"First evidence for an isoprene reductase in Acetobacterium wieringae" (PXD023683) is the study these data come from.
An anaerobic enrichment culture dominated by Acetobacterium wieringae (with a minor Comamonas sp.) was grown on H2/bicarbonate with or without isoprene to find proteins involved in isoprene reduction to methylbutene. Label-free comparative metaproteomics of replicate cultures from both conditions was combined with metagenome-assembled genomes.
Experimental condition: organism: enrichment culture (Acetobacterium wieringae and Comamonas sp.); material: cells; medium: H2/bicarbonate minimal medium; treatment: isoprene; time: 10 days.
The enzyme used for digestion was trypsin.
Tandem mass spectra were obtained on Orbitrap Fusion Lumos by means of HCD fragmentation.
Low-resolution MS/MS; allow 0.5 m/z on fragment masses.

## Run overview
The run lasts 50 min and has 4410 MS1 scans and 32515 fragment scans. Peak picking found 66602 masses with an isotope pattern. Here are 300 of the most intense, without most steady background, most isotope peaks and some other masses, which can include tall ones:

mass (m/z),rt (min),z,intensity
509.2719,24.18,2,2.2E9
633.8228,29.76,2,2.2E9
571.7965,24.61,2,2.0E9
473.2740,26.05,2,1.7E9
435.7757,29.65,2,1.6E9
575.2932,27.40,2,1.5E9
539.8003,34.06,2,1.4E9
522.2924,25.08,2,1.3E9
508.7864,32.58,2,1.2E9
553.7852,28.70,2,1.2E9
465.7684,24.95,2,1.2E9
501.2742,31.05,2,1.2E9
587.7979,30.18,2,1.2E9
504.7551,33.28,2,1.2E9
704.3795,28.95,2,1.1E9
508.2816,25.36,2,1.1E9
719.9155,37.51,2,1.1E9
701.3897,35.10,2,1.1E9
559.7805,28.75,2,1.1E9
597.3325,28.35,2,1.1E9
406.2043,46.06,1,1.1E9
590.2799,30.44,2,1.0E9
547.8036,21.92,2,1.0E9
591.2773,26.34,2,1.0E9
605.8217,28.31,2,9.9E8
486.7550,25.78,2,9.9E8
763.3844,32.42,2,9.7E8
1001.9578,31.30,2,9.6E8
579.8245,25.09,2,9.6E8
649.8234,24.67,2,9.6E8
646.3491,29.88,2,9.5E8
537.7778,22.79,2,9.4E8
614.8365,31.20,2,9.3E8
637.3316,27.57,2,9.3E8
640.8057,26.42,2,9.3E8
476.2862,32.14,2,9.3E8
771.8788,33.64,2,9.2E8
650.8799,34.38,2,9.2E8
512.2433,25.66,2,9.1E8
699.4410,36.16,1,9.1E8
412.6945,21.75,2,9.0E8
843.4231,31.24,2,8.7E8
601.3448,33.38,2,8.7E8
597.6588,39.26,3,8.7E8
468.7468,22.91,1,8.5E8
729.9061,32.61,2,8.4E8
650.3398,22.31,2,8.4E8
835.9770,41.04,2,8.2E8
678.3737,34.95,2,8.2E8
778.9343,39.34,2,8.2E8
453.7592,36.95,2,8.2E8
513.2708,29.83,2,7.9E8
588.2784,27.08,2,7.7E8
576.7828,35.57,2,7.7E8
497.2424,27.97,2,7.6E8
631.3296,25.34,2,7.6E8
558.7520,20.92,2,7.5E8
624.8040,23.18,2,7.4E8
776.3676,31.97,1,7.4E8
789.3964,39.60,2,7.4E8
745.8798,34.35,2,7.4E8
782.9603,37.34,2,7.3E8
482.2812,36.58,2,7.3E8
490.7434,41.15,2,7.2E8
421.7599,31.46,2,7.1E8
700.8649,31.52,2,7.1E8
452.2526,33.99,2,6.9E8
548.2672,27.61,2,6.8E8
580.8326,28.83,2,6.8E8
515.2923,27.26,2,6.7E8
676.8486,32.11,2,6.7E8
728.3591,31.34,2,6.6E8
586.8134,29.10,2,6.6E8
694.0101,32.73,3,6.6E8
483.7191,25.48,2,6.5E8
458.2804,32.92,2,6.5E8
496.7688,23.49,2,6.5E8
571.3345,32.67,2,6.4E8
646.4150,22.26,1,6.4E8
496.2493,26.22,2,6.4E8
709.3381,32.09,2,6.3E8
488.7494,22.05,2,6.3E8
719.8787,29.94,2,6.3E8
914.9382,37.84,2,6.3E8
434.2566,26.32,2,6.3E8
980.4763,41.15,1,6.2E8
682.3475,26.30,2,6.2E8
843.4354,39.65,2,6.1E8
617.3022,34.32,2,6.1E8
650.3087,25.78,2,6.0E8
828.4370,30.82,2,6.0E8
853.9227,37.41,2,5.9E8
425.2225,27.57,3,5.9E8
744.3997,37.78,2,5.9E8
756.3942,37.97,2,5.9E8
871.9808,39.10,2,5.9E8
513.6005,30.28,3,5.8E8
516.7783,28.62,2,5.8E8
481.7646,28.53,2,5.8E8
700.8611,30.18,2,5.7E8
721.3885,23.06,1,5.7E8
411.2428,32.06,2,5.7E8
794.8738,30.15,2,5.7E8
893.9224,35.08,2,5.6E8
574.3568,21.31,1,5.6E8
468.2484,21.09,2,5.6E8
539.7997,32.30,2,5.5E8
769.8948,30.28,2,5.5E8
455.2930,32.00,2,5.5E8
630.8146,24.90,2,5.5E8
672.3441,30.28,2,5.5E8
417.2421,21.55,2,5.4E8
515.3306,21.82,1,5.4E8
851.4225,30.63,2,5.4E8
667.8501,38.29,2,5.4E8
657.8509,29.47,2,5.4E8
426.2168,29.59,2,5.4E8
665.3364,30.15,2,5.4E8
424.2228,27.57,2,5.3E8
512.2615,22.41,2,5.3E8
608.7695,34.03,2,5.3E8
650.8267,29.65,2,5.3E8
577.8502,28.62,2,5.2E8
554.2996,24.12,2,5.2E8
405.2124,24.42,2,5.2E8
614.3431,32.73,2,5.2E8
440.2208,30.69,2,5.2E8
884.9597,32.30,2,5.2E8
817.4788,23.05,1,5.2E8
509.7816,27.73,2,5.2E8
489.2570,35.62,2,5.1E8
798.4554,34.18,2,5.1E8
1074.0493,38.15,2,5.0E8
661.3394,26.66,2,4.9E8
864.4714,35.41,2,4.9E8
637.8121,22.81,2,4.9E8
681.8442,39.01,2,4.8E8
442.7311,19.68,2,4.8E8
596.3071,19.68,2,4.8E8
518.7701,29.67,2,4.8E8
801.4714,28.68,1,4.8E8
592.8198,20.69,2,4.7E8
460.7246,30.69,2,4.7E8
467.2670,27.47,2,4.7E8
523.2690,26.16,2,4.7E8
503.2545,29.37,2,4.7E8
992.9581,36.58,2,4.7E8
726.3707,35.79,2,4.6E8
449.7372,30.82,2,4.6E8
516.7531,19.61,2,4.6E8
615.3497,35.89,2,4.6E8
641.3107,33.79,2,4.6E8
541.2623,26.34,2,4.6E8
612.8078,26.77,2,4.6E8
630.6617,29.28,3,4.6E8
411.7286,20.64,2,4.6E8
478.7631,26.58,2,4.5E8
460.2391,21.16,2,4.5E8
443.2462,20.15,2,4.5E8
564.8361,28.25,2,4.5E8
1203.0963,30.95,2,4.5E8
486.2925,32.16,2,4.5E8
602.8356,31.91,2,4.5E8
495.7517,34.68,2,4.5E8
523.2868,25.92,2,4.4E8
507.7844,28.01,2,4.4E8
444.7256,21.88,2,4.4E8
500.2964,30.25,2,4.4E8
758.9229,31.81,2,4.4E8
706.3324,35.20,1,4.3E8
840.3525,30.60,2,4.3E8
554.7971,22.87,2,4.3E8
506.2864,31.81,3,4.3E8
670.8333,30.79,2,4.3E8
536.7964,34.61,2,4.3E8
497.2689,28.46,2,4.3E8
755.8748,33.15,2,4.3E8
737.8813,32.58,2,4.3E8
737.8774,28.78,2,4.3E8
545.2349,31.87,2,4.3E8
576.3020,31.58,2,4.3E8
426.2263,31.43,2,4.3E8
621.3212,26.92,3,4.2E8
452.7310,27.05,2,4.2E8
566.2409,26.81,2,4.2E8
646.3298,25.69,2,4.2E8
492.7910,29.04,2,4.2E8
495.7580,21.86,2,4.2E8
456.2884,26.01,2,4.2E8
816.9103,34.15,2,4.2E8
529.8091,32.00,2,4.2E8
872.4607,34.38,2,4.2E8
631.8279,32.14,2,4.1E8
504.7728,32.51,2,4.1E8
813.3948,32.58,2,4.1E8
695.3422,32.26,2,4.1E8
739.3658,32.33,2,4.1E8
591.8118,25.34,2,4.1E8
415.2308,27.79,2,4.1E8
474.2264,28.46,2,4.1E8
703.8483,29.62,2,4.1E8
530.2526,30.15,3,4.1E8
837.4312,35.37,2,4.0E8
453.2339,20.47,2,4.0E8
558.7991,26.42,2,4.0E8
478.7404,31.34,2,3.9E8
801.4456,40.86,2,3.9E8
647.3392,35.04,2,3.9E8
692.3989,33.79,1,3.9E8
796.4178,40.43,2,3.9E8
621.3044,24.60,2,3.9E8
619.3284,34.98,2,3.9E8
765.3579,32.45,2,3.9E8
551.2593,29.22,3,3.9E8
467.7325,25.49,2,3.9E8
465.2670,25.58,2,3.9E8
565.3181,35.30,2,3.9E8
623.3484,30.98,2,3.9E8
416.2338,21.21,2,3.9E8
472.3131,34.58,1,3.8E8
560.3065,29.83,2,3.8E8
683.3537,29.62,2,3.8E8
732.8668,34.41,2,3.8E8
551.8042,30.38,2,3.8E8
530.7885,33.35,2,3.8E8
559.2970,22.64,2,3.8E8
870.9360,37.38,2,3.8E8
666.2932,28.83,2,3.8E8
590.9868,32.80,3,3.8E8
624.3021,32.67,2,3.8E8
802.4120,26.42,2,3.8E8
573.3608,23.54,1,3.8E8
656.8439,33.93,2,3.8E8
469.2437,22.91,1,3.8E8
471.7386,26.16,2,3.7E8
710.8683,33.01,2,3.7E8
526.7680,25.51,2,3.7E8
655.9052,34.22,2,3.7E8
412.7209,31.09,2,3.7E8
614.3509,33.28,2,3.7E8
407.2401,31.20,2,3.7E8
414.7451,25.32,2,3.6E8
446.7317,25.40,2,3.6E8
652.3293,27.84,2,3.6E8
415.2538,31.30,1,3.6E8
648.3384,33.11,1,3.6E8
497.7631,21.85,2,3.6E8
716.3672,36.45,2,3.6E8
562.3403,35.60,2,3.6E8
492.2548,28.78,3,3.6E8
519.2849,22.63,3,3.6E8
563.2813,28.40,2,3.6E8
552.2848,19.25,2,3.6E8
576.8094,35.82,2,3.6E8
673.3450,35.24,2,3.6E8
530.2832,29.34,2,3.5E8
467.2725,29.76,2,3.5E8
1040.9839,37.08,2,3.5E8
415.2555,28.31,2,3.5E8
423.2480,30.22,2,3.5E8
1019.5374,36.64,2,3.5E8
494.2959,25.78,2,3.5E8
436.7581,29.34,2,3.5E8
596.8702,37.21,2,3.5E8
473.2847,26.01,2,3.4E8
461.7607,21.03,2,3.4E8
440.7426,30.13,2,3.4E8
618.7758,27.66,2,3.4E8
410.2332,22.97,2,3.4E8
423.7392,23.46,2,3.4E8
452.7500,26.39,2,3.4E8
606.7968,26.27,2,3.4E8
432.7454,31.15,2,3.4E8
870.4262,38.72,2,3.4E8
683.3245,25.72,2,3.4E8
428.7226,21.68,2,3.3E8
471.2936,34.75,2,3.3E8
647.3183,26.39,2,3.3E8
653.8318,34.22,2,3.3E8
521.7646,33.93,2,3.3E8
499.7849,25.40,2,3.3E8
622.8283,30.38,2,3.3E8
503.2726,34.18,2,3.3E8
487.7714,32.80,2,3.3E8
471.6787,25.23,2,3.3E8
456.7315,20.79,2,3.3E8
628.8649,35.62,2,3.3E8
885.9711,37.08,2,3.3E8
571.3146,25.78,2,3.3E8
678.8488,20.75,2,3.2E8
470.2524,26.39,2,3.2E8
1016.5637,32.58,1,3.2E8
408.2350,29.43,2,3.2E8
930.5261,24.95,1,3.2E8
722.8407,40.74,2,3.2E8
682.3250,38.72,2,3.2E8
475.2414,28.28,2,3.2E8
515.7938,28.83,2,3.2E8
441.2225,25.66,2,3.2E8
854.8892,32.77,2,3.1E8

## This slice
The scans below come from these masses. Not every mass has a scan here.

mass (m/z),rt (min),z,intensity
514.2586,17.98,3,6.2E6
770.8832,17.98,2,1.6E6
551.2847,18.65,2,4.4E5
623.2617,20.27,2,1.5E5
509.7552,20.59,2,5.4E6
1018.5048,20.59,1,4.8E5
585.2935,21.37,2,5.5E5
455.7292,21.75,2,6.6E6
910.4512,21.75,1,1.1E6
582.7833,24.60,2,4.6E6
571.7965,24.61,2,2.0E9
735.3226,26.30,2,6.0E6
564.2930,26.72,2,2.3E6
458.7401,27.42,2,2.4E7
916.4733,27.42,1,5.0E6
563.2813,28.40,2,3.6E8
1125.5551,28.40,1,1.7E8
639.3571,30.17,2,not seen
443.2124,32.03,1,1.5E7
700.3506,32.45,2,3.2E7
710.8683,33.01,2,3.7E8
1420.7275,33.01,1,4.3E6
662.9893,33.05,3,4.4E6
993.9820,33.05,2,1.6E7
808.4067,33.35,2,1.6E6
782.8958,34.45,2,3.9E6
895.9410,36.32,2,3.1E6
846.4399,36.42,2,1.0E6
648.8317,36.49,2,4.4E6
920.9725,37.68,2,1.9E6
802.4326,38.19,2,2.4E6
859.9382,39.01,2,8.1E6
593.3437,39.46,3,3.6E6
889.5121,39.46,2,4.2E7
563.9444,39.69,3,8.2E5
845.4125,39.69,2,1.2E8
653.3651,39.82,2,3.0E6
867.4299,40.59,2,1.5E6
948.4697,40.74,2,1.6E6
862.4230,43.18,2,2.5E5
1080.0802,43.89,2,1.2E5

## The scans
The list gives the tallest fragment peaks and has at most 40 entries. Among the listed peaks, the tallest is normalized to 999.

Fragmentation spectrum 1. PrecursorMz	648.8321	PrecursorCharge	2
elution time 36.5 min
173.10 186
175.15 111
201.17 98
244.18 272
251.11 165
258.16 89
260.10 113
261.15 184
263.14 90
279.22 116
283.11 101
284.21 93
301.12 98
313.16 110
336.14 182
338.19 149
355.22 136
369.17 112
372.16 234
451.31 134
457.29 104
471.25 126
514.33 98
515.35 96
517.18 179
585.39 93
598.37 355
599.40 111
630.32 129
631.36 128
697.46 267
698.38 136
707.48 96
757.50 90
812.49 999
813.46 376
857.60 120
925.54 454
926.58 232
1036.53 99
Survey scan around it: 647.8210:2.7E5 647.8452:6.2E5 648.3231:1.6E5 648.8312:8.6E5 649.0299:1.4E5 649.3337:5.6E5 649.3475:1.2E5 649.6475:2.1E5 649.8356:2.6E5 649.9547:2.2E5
Ion assignments: 175.15: y1, 244.18: b3, 338.19: y2, 355.22: b4-NH3, 372.16: b4, 451.31: y3, 457.29: a5, 598.37: y4, 599.40: y4 isotope, 697.46: y5, 698.38: y5 isotope, 812.49: y6, 813.46: y6 isotope, 925.54: y7, 926.58: y7 isotope, 1036.53: y8-NH3
ID: AGDQIDVFIYR
Est. probability: 99%

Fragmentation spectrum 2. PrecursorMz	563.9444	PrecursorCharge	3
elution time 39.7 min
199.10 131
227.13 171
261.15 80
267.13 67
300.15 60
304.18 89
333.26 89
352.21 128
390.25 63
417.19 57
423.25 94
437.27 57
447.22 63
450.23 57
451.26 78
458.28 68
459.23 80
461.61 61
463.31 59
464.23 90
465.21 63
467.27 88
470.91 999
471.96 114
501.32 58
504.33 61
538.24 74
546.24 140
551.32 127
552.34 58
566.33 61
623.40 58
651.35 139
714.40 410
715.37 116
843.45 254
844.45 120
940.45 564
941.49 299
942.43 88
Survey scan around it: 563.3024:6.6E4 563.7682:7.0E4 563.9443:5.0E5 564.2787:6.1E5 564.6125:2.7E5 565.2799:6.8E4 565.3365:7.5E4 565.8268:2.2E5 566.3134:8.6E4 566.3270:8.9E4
Ion assignments: 300.15: b3, 333.26: y3, 464.23: y4, 470.91: y8²⁺, 551.32: y5, 552.34: y5 isotope, 566.33: a5, 623.40: a6, 651.35: b6, 714.40: y6, 715.37: y6 isotope, 843.45: y7, 844.45: y7 isotope, 940.45: y8, 941.49: y8 isotope
ID: LADFFGVPEYSMSVK
Est. probability: 99%

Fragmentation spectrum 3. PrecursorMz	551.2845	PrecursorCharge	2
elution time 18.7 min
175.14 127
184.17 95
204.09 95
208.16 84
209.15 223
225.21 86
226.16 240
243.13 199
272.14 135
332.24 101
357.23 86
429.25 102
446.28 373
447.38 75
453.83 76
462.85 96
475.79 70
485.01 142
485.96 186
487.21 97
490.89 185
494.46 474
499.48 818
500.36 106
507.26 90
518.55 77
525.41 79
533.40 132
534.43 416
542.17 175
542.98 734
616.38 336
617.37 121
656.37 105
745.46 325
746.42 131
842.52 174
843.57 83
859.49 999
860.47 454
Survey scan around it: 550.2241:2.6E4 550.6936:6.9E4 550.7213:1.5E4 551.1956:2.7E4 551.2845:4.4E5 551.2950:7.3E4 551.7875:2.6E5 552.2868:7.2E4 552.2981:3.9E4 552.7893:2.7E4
Ion assignments: 204.09: y2, 225.21: b2-H2O, 226.16: b2-NH3, 243.13: b2, 332.24: y3, 357.23: b3, 429.25: y4-NH3, 446.28: y4, 447.38: y4 isotope, 494.46: y9²⁺, 525.41: b5-H2O, 542.17: parent-H2O²⁺, 616.38: y6, 617.37: y6 isotope, 656.37: b6, 745.46: y7, 746.42: y7 isotope, 859.49: y8, 860.47: y8 isotope
ID: NKNEGINQGK
Est. probability: 99%

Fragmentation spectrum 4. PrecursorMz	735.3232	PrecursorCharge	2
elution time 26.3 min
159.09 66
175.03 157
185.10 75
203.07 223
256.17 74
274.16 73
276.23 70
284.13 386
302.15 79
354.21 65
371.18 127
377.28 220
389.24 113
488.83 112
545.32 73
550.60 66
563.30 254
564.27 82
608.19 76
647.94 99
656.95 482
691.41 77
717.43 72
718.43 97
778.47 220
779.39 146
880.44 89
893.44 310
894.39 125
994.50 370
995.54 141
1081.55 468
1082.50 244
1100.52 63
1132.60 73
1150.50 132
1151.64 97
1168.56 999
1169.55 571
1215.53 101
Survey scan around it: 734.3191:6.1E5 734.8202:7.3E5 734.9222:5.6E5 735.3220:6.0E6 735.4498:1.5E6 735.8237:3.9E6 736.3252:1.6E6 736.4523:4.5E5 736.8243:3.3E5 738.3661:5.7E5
Ion assignments: 159.09: imm(W), 175.03: a2, 185.10: b2-H2O, 203.07: b2, 274.16: a3, 276.23: y2, 284.13: b3-H2O, 302.15: b3, 371.18: b4-H2O, 377.28: y3, 389.24: b4, 488.83: y8-H2O²⁺, 545.32: y4-H2O, 563.30: y4, 564.27: y4 isotope, 691.41: y5, 778.47: y6, 779.39: b8, 893.44: y7, 894.39: y7 isotope, 994.50: y8, 995.54: y8 isotope, 1081.55: y9, 1082.50: y9 isotope, 1150.50: y10-H2O, 1151.64: y10-H2O isotope, 1168.56: y10, 1169.55: y10 isotope
ID: DSVSSTDSQWTEK
Est. probability: 99%

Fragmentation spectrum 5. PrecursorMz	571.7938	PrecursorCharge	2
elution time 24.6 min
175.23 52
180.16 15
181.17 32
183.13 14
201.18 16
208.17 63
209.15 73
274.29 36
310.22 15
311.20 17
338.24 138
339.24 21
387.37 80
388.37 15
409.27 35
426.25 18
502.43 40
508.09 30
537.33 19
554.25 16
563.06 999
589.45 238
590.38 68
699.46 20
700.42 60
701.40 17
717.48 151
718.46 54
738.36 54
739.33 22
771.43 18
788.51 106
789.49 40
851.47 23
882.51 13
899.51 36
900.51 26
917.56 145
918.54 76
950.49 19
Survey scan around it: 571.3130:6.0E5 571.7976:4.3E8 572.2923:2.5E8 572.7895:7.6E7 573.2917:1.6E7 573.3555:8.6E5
Ion assignments: 175.23: y1, 208.17: b2-H2O, 209.15: b2-NH3, 274.29: y2, 338.24: b3-NH3, 387.37: y3, 388.37: y3 isotope, 409.27: b4-NH3, 426.25: b4, 502.43: y4, 508.09: y9²⁺, 537.33: b5-NH3, 563.06: parent-H2O²⁺, 589.45: y5, 590.38: y5 isotope, 699.46: y6-H2O, 700.42: y6-NH3, 701.40: y6-NH3 isotope, 717.48: y6, 718.46: y6 isotope, 738.36: b7-H2O, 788.51: y7, 789.49: y7 isotope, 851.47: b8-H2O, 899.51: y8-H2O, 917.56: y8, 918.54: y8 isotope
ID: QPEAQSDIVR
Est. probability: 99%

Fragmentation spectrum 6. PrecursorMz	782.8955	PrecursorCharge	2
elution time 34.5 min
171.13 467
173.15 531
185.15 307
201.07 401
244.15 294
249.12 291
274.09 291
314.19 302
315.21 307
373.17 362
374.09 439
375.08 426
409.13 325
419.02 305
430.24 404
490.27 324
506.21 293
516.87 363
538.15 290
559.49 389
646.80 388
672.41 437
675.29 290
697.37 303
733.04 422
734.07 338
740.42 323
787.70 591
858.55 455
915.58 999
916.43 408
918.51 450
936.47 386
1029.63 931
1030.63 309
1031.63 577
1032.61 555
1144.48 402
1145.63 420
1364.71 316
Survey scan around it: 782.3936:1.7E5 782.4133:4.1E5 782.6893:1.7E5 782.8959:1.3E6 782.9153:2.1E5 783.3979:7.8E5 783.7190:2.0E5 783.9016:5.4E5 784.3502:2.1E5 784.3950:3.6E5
Ion assignments: 173.15: a2, 201.07: b2, 373.17: b4, 430.24: y4, 506.21: y10-H2O²⁺, 559.49: y5, 672.41: y6, 787.70: y7, 858.55: y8, 915.58: y9, 916.43: y9 isotope, 1029.63: y10, 1030.63: y10 isotope, 1364.71: y13
ID: VTDGYNGADLEAIVK
Est. probability: 99%

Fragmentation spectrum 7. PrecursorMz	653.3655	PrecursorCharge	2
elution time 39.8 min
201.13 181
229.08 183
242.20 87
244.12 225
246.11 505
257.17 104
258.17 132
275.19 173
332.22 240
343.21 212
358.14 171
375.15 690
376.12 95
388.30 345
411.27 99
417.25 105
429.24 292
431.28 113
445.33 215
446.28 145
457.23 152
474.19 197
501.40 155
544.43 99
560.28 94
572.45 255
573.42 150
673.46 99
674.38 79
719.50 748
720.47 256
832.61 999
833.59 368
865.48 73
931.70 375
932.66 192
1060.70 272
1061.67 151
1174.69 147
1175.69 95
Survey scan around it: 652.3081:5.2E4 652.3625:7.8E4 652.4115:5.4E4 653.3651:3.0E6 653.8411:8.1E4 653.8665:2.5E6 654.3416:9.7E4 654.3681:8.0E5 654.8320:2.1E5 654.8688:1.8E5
Ion assignments: 229.08: b2-NH3, 246.11: b2, 257.17: y2-H2O, 258.17: y2-NH3, 275.19: y2, 358.14: b3-NH3, 375.15: b3, 376.12: b3 isotope, 388.30: y3, 457.23: b4-NH3, 474.19: b4, 501.40: y4, 572.45: y5, 719.50: y6, 720.47: y6 isotope, 832.61: y7, 833.59: y7 isotope, 931.70: y8, 932.66: y8 isotope, 1060.70: y9, 1061.67: y9 isotope, 1174.69: y10, 1175.69: y10 isotope
ID: MNEVIFAIIQK
Est. probability: 99%

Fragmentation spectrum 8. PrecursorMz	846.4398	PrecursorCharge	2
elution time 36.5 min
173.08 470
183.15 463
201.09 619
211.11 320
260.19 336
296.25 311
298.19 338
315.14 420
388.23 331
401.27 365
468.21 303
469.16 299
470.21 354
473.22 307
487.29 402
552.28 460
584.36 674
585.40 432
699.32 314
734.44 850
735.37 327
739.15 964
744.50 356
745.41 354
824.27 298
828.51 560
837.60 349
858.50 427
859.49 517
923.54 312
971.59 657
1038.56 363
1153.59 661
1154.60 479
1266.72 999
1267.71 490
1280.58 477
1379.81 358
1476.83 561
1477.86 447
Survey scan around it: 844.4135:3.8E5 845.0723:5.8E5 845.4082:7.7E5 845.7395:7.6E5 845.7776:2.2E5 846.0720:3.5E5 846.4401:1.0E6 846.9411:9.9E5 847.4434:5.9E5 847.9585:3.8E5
Ion assignments: 260.19: y2, 296.25: b3-NH3, 552.28: y4, 739.15: y12²⁺, 837.60: parent-H2O²⁺, 923.54: y7, 1038.56: y8, 1153.59: y9, 1154.60: y9 isotope, 1266.72: y10, 1267.71: y10 isotope, 1379.81: y11, 1476.83: y12, 1477.86: y12 isotope
ID: KSPIIDDEIEEYLK
Est. probability: 99%

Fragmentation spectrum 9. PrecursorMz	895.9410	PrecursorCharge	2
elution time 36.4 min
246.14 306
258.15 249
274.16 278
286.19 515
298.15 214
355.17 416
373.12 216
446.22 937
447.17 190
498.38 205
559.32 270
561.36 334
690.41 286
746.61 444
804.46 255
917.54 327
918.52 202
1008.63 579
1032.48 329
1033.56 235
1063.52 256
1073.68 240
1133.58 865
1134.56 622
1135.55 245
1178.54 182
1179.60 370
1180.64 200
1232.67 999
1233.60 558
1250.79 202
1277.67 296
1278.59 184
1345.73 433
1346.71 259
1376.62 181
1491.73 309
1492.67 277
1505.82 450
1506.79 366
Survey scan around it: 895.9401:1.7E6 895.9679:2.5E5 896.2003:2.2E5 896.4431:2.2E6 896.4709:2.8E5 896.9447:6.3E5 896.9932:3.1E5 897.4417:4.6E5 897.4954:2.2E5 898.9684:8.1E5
Ion assignments: 246.14: y2, 258.15: a2, 286.19: b2, 446.22: b3, 447.17: b3 isotope, 559.32: b4, 561.36: y6, 690.41: y7, 804.46: y8, 917.54: y9, 918.52: y9 isotope, 1032.48: y10, 1033.56: y10 isotope, 1073.68: a9, 1133.58: y11, 1134.56: y11 isotope, 1232.67: y12, 1233.60: y12 isotope, 1345.73: y13, 1346.71: y13 isotope, 1505.82: y14, 1506.79: y14 isotope
ID: VWC[+57.0215]IVTDLNEGSGNVK
Est. probability: 99%

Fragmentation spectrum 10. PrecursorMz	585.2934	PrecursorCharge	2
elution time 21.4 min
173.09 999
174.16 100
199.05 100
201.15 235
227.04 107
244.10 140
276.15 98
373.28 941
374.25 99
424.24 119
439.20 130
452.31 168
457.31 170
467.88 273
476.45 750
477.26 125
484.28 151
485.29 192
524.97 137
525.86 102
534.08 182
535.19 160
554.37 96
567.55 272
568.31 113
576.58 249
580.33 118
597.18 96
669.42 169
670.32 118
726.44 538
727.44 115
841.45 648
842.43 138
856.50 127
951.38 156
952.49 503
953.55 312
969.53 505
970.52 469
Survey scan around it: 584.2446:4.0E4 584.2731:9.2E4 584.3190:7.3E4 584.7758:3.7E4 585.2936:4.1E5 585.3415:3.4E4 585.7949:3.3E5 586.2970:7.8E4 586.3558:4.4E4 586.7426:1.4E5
Ion assignments: 173.09: a2, 201.15: b2, 276.15: y2, 373.28: y3, 374.25: y3 isotope, 476.45: y9-H2O²⁺, 484.28: b5-NH3 or y4-NH3, 485.29: y9²⁺, 554.37: y5-H2O, 576.58: parent-H2O²⁺, 580.33: b6-H2O, 669.42: y6 or b7, 726.44: y7, 727.44: y7 isotope, 841.45: y8, 842.43: y8 isotope, 952.49: y9-NH3, 953.55: y9-NH3 isotope, 969.53: y9
ID: TVQN[+0.9840]GPAQPEK
Est. probability: 98%

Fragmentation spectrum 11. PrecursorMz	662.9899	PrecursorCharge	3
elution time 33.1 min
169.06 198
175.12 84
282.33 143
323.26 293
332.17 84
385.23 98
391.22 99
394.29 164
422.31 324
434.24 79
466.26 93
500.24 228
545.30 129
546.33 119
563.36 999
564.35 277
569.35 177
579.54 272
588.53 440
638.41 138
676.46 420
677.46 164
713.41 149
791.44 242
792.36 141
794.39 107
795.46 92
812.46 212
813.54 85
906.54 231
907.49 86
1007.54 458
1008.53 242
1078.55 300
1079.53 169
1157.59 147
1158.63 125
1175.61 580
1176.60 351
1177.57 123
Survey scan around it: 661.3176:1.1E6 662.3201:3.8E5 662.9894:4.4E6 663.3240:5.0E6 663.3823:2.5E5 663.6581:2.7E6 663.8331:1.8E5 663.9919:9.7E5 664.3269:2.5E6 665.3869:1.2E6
Ion assignments: 175.12: y1, 282.33: y4²⁺, 391.22: b3, 466.26: y3, 545.30: b5, 563.36: y4, 564.35: y4 isotope, 579.54: y10-H2O²⁺, 588.53: y10²⁺, 676.46: y5, 677.46: y5 isotope, 713.41: b7, 791.44: y6, 792.36: y6 isotope, 794.39: b8-H2O, 812.46: b8, 813.54: b8 isotope, 906.54: y7, 907.49: y7 isotope, 1007.54: y8, 1008.53: y8 isotope, 1078.55: y9, 1079.53: y9 isotope, 1157.59: y10-H2O, 1158.63: y10-H2O isotope, 1175.61: y10, 1176.60: y10 isotope
ID: FDQPGPAVPATDDLPYQR
Est. probability: 99%

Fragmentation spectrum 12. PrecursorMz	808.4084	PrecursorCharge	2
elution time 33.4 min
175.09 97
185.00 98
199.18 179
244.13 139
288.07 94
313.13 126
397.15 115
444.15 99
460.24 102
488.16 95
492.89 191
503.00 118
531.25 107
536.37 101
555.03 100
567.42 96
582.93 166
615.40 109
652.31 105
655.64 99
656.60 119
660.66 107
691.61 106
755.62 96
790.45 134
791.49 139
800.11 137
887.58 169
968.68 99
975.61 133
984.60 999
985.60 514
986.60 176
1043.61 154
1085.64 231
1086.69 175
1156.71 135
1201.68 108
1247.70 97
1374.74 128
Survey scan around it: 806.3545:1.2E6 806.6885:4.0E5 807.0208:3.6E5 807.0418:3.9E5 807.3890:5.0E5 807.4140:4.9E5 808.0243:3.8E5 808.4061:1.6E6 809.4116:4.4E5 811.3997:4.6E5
Ion assignments: none made
ID: no confident match

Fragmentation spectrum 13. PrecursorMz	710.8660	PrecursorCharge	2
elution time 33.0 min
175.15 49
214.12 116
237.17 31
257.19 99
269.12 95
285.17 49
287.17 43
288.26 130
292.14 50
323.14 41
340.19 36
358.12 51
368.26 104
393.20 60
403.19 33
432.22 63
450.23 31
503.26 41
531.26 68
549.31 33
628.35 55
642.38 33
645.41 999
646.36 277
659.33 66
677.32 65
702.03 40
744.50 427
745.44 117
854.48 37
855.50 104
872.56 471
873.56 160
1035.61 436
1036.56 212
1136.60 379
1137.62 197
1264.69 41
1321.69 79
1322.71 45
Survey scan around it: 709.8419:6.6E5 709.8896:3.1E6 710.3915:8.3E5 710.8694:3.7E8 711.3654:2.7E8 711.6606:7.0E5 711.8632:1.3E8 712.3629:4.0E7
Ion assignments: 175.15: y1, 214.12: b3, 257.19: a4, 285.17: b4, 288.26: y2, 358.12: a5, 368.26: b5-H2O, 549.31: b6, 628.35: y5-NH3, 645.41: y5, 646.36: y5 isotope, 659.33: b7-H2O, 677.32: b7, 702.03: parent-H2O²⁺, 744.50: y6, 745.44: y6 isotope, 854.48: y7-H2O, 855.50: b9-H2O or y7-NH3, 872.56: y7, 1035.61: y8, 1036.56: y8 isotope, 1136.60: y9, 1137.62: y9 isotope, 1264.69: y11, 1321.69: y12, 1322.71: y12 isotope
ID: VGGATYQVPMEIR
Est. probability: 99%

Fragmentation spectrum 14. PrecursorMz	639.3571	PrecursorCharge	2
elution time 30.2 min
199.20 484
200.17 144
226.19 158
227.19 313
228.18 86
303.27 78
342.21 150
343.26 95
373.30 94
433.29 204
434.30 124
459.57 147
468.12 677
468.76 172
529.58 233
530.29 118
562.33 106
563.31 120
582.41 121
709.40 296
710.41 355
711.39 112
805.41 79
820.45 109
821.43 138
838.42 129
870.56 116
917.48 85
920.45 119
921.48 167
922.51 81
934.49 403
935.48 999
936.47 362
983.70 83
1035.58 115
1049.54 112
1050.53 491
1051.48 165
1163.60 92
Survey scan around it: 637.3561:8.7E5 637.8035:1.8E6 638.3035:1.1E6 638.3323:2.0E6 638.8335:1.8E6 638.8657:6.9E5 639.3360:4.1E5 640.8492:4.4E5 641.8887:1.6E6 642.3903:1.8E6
Ion assignments: none made
ID: no peptide assigned

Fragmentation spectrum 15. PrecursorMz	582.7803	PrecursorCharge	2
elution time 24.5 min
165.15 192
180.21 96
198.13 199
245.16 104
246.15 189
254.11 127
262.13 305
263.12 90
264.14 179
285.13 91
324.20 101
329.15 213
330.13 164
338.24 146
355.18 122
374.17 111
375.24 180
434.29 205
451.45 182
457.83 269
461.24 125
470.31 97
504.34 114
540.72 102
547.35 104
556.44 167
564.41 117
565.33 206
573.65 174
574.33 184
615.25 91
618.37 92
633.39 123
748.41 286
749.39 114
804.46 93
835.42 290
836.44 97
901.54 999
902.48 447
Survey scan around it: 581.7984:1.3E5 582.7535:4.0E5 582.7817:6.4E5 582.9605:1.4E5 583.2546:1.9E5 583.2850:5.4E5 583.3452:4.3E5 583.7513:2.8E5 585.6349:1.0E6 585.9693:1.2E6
Ion assignments: none made
ID: unknown

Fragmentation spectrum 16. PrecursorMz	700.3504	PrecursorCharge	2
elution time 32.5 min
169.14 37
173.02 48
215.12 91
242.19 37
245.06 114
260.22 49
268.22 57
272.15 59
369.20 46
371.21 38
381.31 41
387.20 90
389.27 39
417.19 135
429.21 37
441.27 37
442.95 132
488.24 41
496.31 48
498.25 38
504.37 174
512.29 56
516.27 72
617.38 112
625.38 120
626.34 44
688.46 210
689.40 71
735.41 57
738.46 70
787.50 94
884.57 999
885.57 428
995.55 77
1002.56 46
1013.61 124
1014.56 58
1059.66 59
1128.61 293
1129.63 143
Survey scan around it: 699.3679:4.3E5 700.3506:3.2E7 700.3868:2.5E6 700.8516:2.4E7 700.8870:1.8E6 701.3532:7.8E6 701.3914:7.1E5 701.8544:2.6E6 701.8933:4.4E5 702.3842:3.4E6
Ion assignments: 173.02: b2, 242.19: y2-H2O, 260.22: y2, 272.15: b3, 369.20: b4-H2O, 371.21: y3-H2O, 387.20: b4, 389.27: y3, 442.95: y8²⁺, 488.24: a5, 498.25: b5-H2O, 504.37: y4, 516.27: b5, 617.38: y5, 688.46: y6, 689.40: y6 isotope, 787.50: y7, 884.57: y8, 885.57: y8 isotope, 995.55: y9-H2O, 1013.61: y9, 1014.56: y9 isotope, 1128.61: y10, 1129.63: y10 isotope
ID: GDVDEPVAIDEIK
Est. probability: 99%

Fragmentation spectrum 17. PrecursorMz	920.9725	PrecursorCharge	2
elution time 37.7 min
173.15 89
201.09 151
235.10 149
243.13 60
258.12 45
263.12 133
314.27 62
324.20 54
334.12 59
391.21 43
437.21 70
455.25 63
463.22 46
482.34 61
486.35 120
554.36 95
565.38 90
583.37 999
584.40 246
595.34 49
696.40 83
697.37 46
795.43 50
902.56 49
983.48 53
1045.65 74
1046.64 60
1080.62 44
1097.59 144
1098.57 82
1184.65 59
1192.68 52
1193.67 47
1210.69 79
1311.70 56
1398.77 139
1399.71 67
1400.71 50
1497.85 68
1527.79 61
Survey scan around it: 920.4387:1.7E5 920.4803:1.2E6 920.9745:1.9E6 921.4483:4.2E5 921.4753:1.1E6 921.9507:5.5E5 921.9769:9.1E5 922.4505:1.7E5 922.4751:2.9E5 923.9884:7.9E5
Ion assignments: 235.10: a2, 243.13: y2-NH3, 263.12: b2, 334.12: b3, 463.22: b4, 486.35: y4, 565.38: y5-H2O, 583.37: y5, 584.40: y5 isotope, 696.40: y6, 697.37: y6 isotope, 795.43: y7, 1045.65: y9, 1046.64: y9 isotope, 1192.68: y10, 1193.67: y10 isotope
ID: YVAEGQ[+0.9840]FSYVIPPEIK
Est. probability: 90%

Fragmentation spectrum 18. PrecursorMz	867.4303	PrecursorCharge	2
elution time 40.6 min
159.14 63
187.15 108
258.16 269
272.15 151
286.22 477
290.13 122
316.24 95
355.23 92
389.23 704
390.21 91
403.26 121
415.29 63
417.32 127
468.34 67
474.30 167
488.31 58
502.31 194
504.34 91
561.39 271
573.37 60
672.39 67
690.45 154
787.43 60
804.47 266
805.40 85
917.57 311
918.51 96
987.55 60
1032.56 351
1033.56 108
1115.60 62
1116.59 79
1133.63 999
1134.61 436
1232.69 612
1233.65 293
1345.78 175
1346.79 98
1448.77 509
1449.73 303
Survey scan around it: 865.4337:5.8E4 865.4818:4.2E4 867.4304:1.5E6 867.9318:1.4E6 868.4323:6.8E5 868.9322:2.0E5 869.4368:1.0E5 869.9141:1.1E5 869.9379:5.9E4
Compared with scan 9, this peptide measures about 57.02 Da lighter. Recurring here: scan 9's y6, y7, y8, y9, y10, y11, y12 and y13. Shifted by that mass: that scan's b3 to 389.23, b4 to 502.31, y14 to 1448.77.
Ion assignments: 159.14: imm(W), 258.16: a2, 286.22: b2, 389.23: b3, 390.21: b3 isotope, 417.32: y4, 474.30: a4, 502.31: b4, 504.34: y5, 561.39: y6, 573.37: a5, 672.39: y7-H2O, 690.45: y7, 787.43: y8-NH3, 804.47: y8, 805.40: y8 isotope, 917.57: y9, 918.51: y9 isotope, 1032.56: y10, 1033.56: y10 isotope, 1115.60: y11-H2O, 1116.59: y11-NH3, 1133.63: y11, 1134.61: y11 isotope, 1232.69: y12, 1233.65: y12 isotope, 1345.78: y13, 1346.79: y13 isotope, 1448.77: y14, 1449.73: y14 isotope
ID: VWCIVTDLNEGSGNVK
Est. probability: 99%

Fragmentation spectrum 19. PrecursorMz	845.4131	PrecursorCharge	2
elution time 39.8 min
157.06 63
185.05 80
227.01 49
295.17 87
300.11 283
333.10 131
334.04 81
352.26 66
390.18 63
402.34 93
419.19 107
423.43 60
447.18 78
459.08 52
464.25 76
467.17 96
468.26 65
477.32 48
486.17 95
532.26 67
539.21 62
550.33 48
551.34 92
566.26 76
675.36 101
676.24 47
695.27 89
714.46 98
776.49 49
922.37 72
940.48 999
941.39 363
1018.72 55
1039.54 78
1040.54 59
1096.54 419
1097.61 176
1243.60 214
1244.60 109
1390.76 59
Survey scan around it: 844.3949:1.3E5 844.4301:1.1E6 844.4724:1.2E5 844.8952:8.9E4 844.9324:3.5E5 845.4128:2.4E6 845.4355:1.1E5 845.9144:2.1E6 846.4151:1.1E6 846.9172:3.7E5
Same neutral mass as scan 2, in a different charge state and at about the same time. The peaks in common include that scan's b3, y3, y4, y5, y6 and y8.
Ion assignments: 157.06: a2, 185.05: b2, 300.11: b3, 333.10: y3, 419.19: a4, 464.25: y4, 551.34: y5, 566.26: a5, 714.46: y6, 922.37: y8-H2O, 940.48: y8, 941.39: y8 isotope, 1039.54: y9, 1040.54: y9 isotope, 1096.54: y10, 1097.61: y10 isotope, 1243.60: y11, 1244.60: y11 isotope, 1390.76: y12
ID: LADFFGVPEYSMSVK
Est. probability: 99%

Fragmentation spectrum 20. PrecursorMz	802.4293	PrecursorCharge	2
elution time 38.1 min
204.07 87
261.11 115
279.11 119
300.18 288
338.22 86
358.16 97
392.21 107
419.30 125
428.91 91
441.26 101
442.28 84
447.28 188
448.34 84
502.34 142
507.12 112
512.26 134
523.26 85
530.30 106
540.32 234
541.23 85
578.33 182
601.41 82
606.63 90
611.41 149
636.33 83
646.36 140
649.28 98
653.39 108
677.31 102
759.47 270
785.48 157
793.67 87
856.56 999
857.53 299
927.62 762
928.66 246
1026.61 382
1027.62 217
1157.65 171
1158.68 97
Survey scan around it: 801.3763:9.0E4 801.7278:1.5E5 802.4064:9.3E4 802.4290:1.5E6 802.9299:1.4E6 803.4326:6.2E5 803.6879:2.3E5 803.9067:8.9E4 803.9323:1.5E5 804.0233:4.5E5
Ion assignments: 204.07: y2, 300.18: b3, 419.30: a4, 428.91: y9²⁺, 447.28: b4, 512.26: y5-H2O, 530.30: y5, 578.33: b5, 601.41: y6, 649.28: a6, 677.31: b6, 759.47: y8, 793.67: parent-H2O²⁺, 856.56: y9, 857.53: y9 isotope, 927.62: y10, 928.66: y10 isotope, 1026.61: y11, 1027.62: y11 isotope, 1157.65: y12, 1158.68: y12 isotope
ID: ADLFMVAPASANVIGK
Est. probability: 99%

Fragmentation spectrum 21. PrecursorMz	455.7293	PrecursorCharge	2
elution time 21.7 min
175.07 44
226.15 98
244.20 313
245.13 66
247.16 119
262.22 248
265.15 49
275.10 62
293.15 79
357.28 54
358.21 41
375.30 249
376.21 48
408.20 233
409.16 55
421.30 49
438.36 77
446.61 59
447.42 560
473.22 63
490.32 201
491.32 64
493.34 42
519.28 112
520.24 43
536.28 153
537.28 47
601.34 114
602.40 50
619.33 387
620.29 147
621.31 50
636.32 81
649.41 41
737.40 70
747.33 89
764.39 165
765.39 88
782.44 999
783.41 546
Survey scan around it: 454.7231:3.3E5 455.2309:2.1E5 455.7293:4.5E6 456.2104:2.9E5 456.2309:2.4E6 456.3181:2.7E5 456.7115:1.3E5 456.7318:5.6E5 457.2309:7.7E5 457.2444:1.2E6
Ion assignments: 244.20: y2-H2O, 262.22: y2, 275.10: b2-NH3, 357.28: y3-H2O, 375.30: y3, 376.21: y3 isotope, 421.30: b3, 473.22: y4-NH3, 490.32: y4, 491.32: y4 isotope, 519.28: b4-NH3, 520.24: b4-NH3 isotope, 536.28: b4, 537.28: b4 isotope, 601.34: y5-H2O, 619.33: y5, 620.29: y5 isotope, 649.41: b5, 747.33: b6-NH3, 764.39: b6, 782.44: y6, 783.41: y6 isotope
ID: KYEDLDK
Est. probability: 99%

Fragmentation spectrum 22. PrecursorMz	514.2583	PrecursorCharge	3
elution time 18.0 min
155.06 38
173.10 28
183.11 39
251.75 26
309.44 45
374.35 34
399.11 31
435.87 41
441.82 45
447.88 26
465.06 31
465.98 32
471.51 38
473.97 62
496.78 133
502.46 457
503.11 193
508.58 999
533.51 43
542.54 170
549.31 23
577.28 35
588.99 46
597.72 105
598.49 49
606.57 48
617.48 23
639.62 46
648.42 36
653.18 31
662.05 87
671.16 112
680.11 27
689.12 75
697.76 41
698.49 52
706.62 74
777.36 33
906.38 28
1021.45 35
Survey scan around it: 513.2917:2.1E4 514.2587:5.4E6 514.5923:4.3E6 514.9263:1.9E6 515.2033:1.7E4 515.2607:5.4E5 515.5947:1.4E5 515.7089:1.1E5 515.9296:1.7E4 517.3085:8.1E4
Ion assignments: 173.10: a2, 183.11: b2-H2O, 251.75: y4²⁺, 309.44: y5²⁺, 374.35: y3, 473.97: y8²⁺, 502.46: y4, 508.58: parent-H2O³⁺, 542.54: y9²⁺, 577.28: b5-H2O, 597.72: y10-H2O²⁺ or y10-NH3²⁺, 606.57: y10²⁺, 617.48: y5, 662.05: y11-H2O²⁺, 671.16: y11²⁺, 706.62: y12²⁺, 777.36: b7-H2O, 906.38: b8-H2O, 1021.45: b9-H2O
ID: EAEQHAEEDKKVK
Est. probability: 99%

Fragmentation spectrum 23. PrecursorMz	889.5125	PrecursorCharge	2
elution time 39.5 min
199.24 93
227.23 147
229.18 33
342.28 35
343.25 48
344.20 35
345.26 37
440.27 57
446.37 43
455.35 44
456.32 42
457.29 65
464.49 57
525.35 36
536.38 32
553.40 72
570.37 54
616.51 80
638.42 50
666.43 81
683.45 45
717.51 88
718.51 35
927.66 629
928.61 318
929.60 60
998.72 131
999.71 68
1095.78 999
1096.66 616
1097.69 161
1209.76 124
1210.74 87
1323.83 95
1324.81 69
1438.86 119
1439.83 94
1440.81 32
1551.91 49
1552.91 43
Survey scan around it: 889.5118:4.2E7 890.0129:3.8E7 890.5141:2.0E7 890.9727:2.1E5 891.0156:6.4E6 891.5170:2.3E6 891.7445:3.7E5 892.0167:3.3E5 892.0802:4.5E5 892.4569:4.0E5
Ion assignments: 199.24: a2, 227.23: b2, 345.26: y3, 446.37: y4, 455.35: b4, 464.49: y9²⁺, 616.51: y6, 666.43: b6-NH3, 683.45: b6, 717.51: y7, 718.51: y7 isotope, 927.66: y9, 928.61: y9 isotope, 998.72: y10, 999.71: y10 isotope, 1095.78: y11, 1096.66: y11 isotope, 1209.76: y12, 1210.74: y12 isotope, 1323.83: y13, 1324.81: y13 isotope, 1438.86: y14, 1439.83: y14 isotope, 1551.91: y15, 1552.91: y15 isotope
ID: ILLDNNPAPLTGLTGLR
Est. probability: 99%

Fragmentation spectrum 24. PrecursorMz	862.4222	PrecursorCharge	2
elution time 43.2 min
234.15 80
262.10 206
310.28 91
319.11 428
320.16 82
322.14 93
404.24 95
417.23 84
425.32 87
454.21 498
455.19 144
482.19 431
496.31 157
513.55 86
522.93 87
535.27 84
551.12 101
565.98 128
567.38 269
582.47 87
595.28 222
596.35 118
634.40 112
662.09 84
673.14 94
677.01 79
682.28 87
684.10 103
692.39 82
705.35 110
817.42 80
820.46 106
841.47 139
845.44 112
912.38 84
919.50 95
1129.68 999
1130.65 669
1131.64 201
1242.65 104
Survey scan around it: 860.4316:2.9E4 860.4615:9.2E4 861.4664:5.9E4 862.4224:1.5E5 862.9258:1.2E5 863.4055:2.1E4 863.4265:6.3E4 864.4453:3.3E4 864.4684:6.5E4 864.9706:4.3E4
Ion assignments: 234.15: a2, 262.10: b2, 319.11: b3, 404.24: y4, 454.21: a4, 482.19: b4, 535.27: y5, 567.38: a5, 595.28: b5, 634.40: y6, 692.39: b6, 705.35: y7, 820.46: y8, 919.50: y9, 1129.68: y11, 1130.65: y11 isotope, 1242.65: y12
ID: C[+57.0215]TGYIPIVDAVMDAAK
Est. probability: 99%

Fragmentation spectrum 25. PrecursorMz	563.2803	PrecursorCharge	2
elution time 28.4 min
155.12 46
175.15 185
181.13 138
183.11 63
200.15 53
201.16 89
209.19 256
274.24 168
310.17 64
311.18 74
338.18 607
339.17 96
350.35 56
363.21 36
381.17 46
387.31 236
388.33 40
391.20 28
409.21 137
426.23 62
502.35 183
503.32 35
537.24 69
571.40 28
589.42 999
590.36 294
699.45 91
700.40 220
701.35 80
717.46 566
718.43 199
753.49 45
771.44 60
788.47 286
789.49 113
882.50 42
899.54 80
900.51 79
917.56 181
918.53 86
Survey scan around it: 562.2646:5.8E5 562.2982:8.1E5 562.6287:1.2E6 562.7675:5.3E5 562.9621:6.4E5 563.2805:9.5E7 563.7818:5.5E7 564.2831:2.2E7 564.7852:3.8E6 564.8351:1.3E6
Against scan 5, this peptide measures about 17.03 Da lighter. Shared peaks include scan 5's y1, y2, y3, y4, y5, y6, y7 and y8. Moved by the same mass: that scan's b4 to 409.21.
Ion assignments: 175.15: y1, 181.13: a2, 209.19: b2, 274.24: y2, 310.17: a3, 338.18: b3, 350.35: y6-H2O²⁺, 381.17: a4, 387.31: y3, 388.33: y3 isotope, 391.20: b4-H2O, 409.21: b4, 502.35: y4, 503.32: y4 isotope, 537.24: b5, 571.40: y5-H2O, 589.42: y5, 590.36: y5 isotope, 699.45: y6-H2O, 700.40: y6-NH3, 701.35: y6-NH3 isotope, 717.46: y6, 718.43: y6 isotope, 771.44: y7-NH3, 788.47: y7, 789.49: y7 isotope, 899.54: y8-H2O, 917.56: y8, 918.53: y8 isotope
ID: [-17.0265]-QPEAQSDIVR
Est. probability: 99%

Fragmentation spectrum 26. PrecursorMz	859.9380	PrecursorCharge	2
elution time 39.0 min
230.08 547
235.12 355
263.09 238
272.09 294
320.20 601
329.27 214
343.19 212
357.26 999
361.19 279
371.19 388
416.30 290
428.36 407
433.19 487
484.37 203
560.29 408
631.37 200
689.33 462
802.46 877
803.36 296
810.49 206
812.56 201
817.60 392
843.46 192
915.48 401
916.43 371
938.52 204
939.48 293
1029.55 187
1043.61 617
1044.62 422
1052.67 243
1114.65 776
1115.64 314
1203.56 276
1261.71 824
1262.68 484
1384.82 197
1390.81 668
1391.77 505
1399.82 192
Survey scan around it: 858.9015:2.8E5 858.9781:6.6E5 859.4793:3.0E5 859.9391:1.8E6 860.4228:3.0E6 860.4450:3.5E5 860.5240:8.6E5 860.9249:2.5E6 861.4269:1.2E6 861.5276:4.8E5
Ion assignments: 230.08: b3, 329.27: b4, 343.19: y3-H2O, 361.19: y3, 560.29: y5, 631.37: y11²⁺, 689.33: y6, 802.46: y7, 803.36: y7 isotope, 915.48: y8, 1043.61: y9, 1044.62: y9 isotope, 1114.65: y10, 1115.64: y10 isotope, 1261.71: y11, 1262.68: y11 isotope, 1390.81: y12, 1391.77: y12 isotope
ID: SAAVEFAQILEAQGER
Est. probability: 99%

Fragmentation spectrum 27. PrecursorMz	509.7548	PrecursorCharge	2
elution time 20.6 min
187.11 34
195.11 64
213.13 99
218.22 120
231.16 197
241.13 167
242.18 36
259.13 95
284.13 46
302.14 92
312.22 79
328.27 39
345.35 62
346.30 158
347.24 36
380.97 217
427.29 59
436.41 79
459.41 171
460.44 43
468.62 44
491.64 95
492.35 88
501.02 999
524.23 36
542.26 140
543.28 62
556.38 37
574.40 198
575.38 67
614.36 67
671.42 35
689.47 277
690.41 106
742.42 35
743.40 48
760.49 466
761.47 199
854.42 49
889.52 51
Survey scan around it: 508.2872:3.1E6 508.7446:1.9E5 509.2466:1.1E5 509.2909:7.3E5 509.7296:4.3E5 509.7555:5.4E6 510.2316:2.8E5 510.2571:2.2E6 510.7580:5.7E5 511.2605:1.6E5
Ion assignments: 218.22: y2, 231.16: a2, 241.13: b2-H2O, 259.13: b2, 302.14: a3, 312.22: b3-H2O, 328.27: y3-H2O, 345.35: y6²⁺, 346.30: y3, 380.97: y7²⁺, 427.29: b4-H2O, 459.41: y4, 460.44: y4 isotope, 501.02: parent-H2O²⁺, 542.26: b5-H2O, 543.28: b5-H2O isotope, 556.38: y5-H2O, 574.40: y5, 575.38: y5 isotope, 671.42: y6-H2O, 689.47: y6, 690.41: y6 isotope, 742.42: y7-H2O, 743.40: y7-NH3, 760.49: y7, 761.47: y7 isotope, 854.42: b8-H2O, 889.52: y8
ID: EEADDIKAK
Est. probability: 99%

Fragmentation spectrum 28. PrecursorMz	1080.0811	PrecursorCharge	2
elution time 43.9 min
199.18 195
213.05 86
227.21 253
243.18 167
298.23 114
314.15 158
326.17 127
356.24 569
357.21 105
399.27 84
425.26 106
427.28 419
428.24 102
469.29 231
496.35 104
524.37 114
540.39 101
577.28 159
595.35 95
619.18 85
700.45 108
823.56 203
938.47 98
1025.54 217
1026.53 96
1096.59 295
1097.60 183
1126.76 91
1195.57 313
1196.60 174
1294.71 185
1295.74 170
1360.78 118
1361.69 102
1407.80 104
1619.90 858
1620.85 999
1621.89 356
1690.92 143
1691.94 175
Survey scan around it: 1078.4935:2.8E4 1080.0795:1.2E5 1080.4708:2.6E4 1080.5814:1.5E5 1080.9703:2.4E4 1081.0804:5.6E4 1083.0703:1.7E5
Ion assignments: 199.18: a2, 227.21: b2, 243.18: y2-NH3, 356.24: b3, 357.21: b3 isotope, 469.29: b4, 540.39: b5, 577.28: y5, 823.56: y7, 938.47: y8, 1025.54: y9, 1026.53: y9 isotope, 1096.59: y10, 1097.60: y10 isotope, 1195.57: y11, 1196.60: y11 isotope, 1294.71: y12, 1295.74: y12 isotope, 1407.80: y13, 1619.90: y15, 1620.85: y15 isotope, 1690.92: y16, 1691.94: y16 isotope
ID: IIELAPDIVVASDFVSDDIK
Est. probability: 99%

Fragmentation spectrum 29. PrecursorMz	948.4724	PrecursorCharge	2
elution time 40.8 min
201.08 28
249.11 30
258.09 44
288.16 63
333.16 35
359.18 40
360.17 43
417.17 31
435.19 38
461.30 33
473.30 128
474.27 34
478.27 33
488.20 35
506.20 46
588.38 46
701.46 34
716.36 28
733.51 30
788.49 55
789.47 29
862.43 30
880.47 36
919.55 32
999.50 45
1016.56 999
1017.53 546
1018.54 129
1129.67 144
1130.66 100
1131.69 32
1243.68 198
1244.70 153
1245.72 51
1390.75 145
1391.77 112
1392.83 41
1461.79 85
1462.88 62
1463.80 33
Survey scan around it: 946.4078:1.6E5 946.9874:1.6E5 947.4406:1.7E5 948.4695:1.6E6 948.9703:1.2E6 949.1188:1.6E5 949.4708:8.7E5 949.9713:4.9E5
Ion assignments: 249.11: b2, 288.16: b3-H2O, 360.17: y3, 417.17: b4-H2O, 435.19: b4, 473.30: y4, 474.27: y4 isotope, 478.27: a5, 488.20: b5-H2O, 506.20: b5, 588.38: y5, 701.46: y6, 788.49: y7, 789.47: y7 isotope, 862.43: b8-H2O, 880.47: b8, 919.55: y8, 999.50: y9-NH3, 1016.56: y9, 1017.53: y9 isotope, 1129.67: y10, 1130.66: y10 isotope, 1243.68: y11, 1244.70: y11 isotope, 1390.75: y12, 1391.77: y12 isotope, 1461.79: y13, 1462.88: y13 isotope
ID: FTGEAFNLPMSLDLQGR
Est. probability: 99%

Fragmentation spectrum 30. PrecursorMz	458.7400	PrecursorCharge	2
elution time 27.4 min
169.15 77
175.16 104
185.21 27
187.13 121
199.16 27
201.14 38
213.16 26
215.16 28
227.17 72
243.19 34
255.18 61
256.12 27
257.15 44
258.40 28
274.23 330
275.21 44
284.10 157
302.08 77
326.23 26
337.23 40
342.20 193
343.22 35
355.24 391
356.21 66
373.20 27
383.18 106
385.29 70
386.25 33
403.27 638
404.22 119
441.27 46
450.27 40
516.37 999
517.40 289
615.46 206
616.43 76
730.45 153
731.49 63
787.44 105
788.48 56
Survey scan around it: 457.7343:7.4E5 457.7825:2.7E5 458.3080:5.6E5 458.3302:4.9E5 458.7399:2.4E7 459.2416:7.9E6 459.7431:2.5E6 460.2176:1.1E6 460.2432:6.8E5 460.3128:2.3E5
Ion assignments: 169.15: b2-H2O, 175.16: y1, 187.13: b2, 257.15: y2-NH3, 274.23: y2, 284.10: b3-H2O, 302.08: b3, 373.20: a4, 383.18: b4-H2O, 403.27: y3, 404.22: y3 isotope, 516.37: y4, 517.40: y4 isotope, 615.46: y5, 616.43: y5 isotope, 730.45: y6, 731.49: y6 isotope, 787.44: y7, 788.48: y7 isotope
ID: EGDVIEVR
Est. probability: 90%

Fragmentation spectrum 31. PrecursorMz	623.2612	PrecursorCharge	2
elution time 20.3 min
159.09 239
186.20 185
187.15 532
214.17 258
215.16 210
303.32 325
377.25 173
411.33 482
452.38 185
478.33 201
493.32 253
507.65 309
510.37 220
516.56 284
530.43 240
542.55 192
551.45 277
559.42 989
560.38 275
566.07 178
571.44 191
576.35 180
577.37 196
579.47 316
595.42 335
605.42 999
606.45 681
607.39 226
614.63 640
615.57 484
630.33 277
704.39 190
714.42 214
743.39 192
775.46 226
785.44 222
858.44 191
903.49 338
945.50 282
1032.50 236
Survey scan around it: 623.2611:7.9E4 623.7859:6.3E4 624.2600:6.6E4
Ion assignments: 159.09: a2, 187.15: b2, 377.25: b7²⁺, 493.32: y4, 530.43: y9²⁺, 566.07: y10²⁺, 614.63: parent-H2O²⁺, 630.33: y5, 743.39: y6, 858.44: y7, 945.50: y8
ID: DANSDIHC[+57.0215]GEK
Est. probability: 99%

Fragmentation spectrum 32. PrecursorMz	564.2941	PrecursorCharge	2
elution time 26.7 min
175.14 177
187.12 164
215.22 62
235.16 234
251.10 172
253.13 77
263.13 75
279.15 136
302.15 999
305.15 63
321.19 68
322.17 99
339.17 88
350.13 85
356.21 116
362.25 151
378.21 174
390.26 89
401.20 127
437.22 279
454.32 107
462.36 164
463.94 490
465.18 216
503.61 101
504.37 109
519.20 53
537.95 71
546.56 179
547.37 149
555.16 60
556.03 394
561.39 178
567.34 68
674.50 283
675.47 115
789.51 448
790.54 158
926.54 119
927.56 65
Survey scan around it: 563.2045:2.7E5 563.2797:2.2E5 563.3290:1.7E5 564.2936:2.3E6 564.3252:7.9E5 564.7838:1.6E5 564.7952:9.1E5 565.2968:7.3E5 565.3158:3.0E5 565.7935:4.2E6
Ion assignments: 175.14: y1, 321.19: b3-H2O, 322.17: b3-NH3, 339.17: b3, 437.22: b4-NH3, 454.32: b4, 462.36: y4, 463.94: y8²⁺, 561.39: y5, 567.34: b5, 674.50: y6, 675.47: y6 isotope, 789.51: y7, 790.54: y7 isotope, 926.54: y8, 927.56: y8 isotope
ID: SNHDLVSSIR
Est. probability: 99%

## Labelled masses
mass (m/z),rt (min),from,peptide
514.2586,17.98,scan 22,EAEQHAEEDKKVK
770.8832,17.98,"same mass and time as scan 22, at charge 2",EAEQHAEEDKKVK
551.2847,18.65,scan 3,NKNEGINQGK
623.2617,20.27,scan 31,DANSDIHC[+57.0215]GEK
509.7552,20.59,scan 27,EEADDIKAK
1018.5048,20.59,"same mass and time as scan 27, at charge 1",EEADDIKAK
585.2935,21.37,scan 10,TVQN[+0.9840]GPAQPEK
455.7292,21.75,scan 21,KYEDLDK
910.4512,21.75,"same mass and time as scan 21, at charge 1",KYEDLDK
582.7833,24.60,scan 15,unknown
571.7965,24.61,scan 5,QPEAQSDIVR
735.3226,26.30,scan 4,DSVSSTDSQWTEK
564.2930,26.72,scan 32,SNHDLVSSIR
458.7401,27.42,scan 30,EGDVIEVR
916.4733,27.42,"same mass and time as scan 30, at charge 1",EGDVIEVR
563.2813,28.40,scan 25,[-17.0265]-QPEAQSDIVR
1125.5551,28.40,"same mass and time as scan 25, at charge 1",[-17.0265]-QPEAQSDIVR
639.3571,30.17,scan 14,unknown
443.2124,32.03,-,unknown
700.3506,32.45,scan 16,GDVDEPVAIDEIK
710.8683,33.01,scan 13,VGGATYQVPMEIR
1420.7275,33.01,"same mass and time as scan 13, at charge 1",VGGATYQVPMEIR
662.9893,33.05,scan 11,FDQPGPAVPATDDLPYQR
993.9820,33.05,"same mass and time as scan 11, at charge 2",FDQPGPAVPATDDLPYQR
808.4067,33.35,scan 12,unknown
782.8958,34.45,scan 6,VTDGYNGADLEAIVK
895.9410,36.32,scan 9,VWC[+57.0215]IVTDLNEGSGNVK
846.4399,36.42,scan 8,KSPIIDDEIEEYLK
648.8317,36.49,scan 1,AGDQIDVFIYR
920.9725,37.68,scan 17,YVAEGQ[+0.9840]FSYVIPPEIK
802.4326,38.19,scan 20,ADLFMVAPASANVIGK
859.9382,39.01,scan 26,SAAVEFAQILEAQGER
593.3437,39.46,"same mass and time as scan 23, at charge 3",ILLDNNPAPLTGLTGLR
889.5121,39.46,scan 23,ILLDNNPAPLTGLTGLR
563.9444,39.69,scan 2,LADFFGVPEYSMSVK
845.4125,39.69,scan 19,LADFFGVPEYSMSVK
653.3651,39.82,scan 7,MNEVIFAIIQK
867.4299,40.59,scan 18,VWCIVTDLNEGSGNVK
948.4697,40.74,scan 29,FTGEAFNLPMSLDLQGR
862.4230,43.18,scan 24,C[+57.0215]TGYIPIVDAVMDAAK
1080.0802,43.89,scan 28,IIELAPDIVVASDFVSDDIK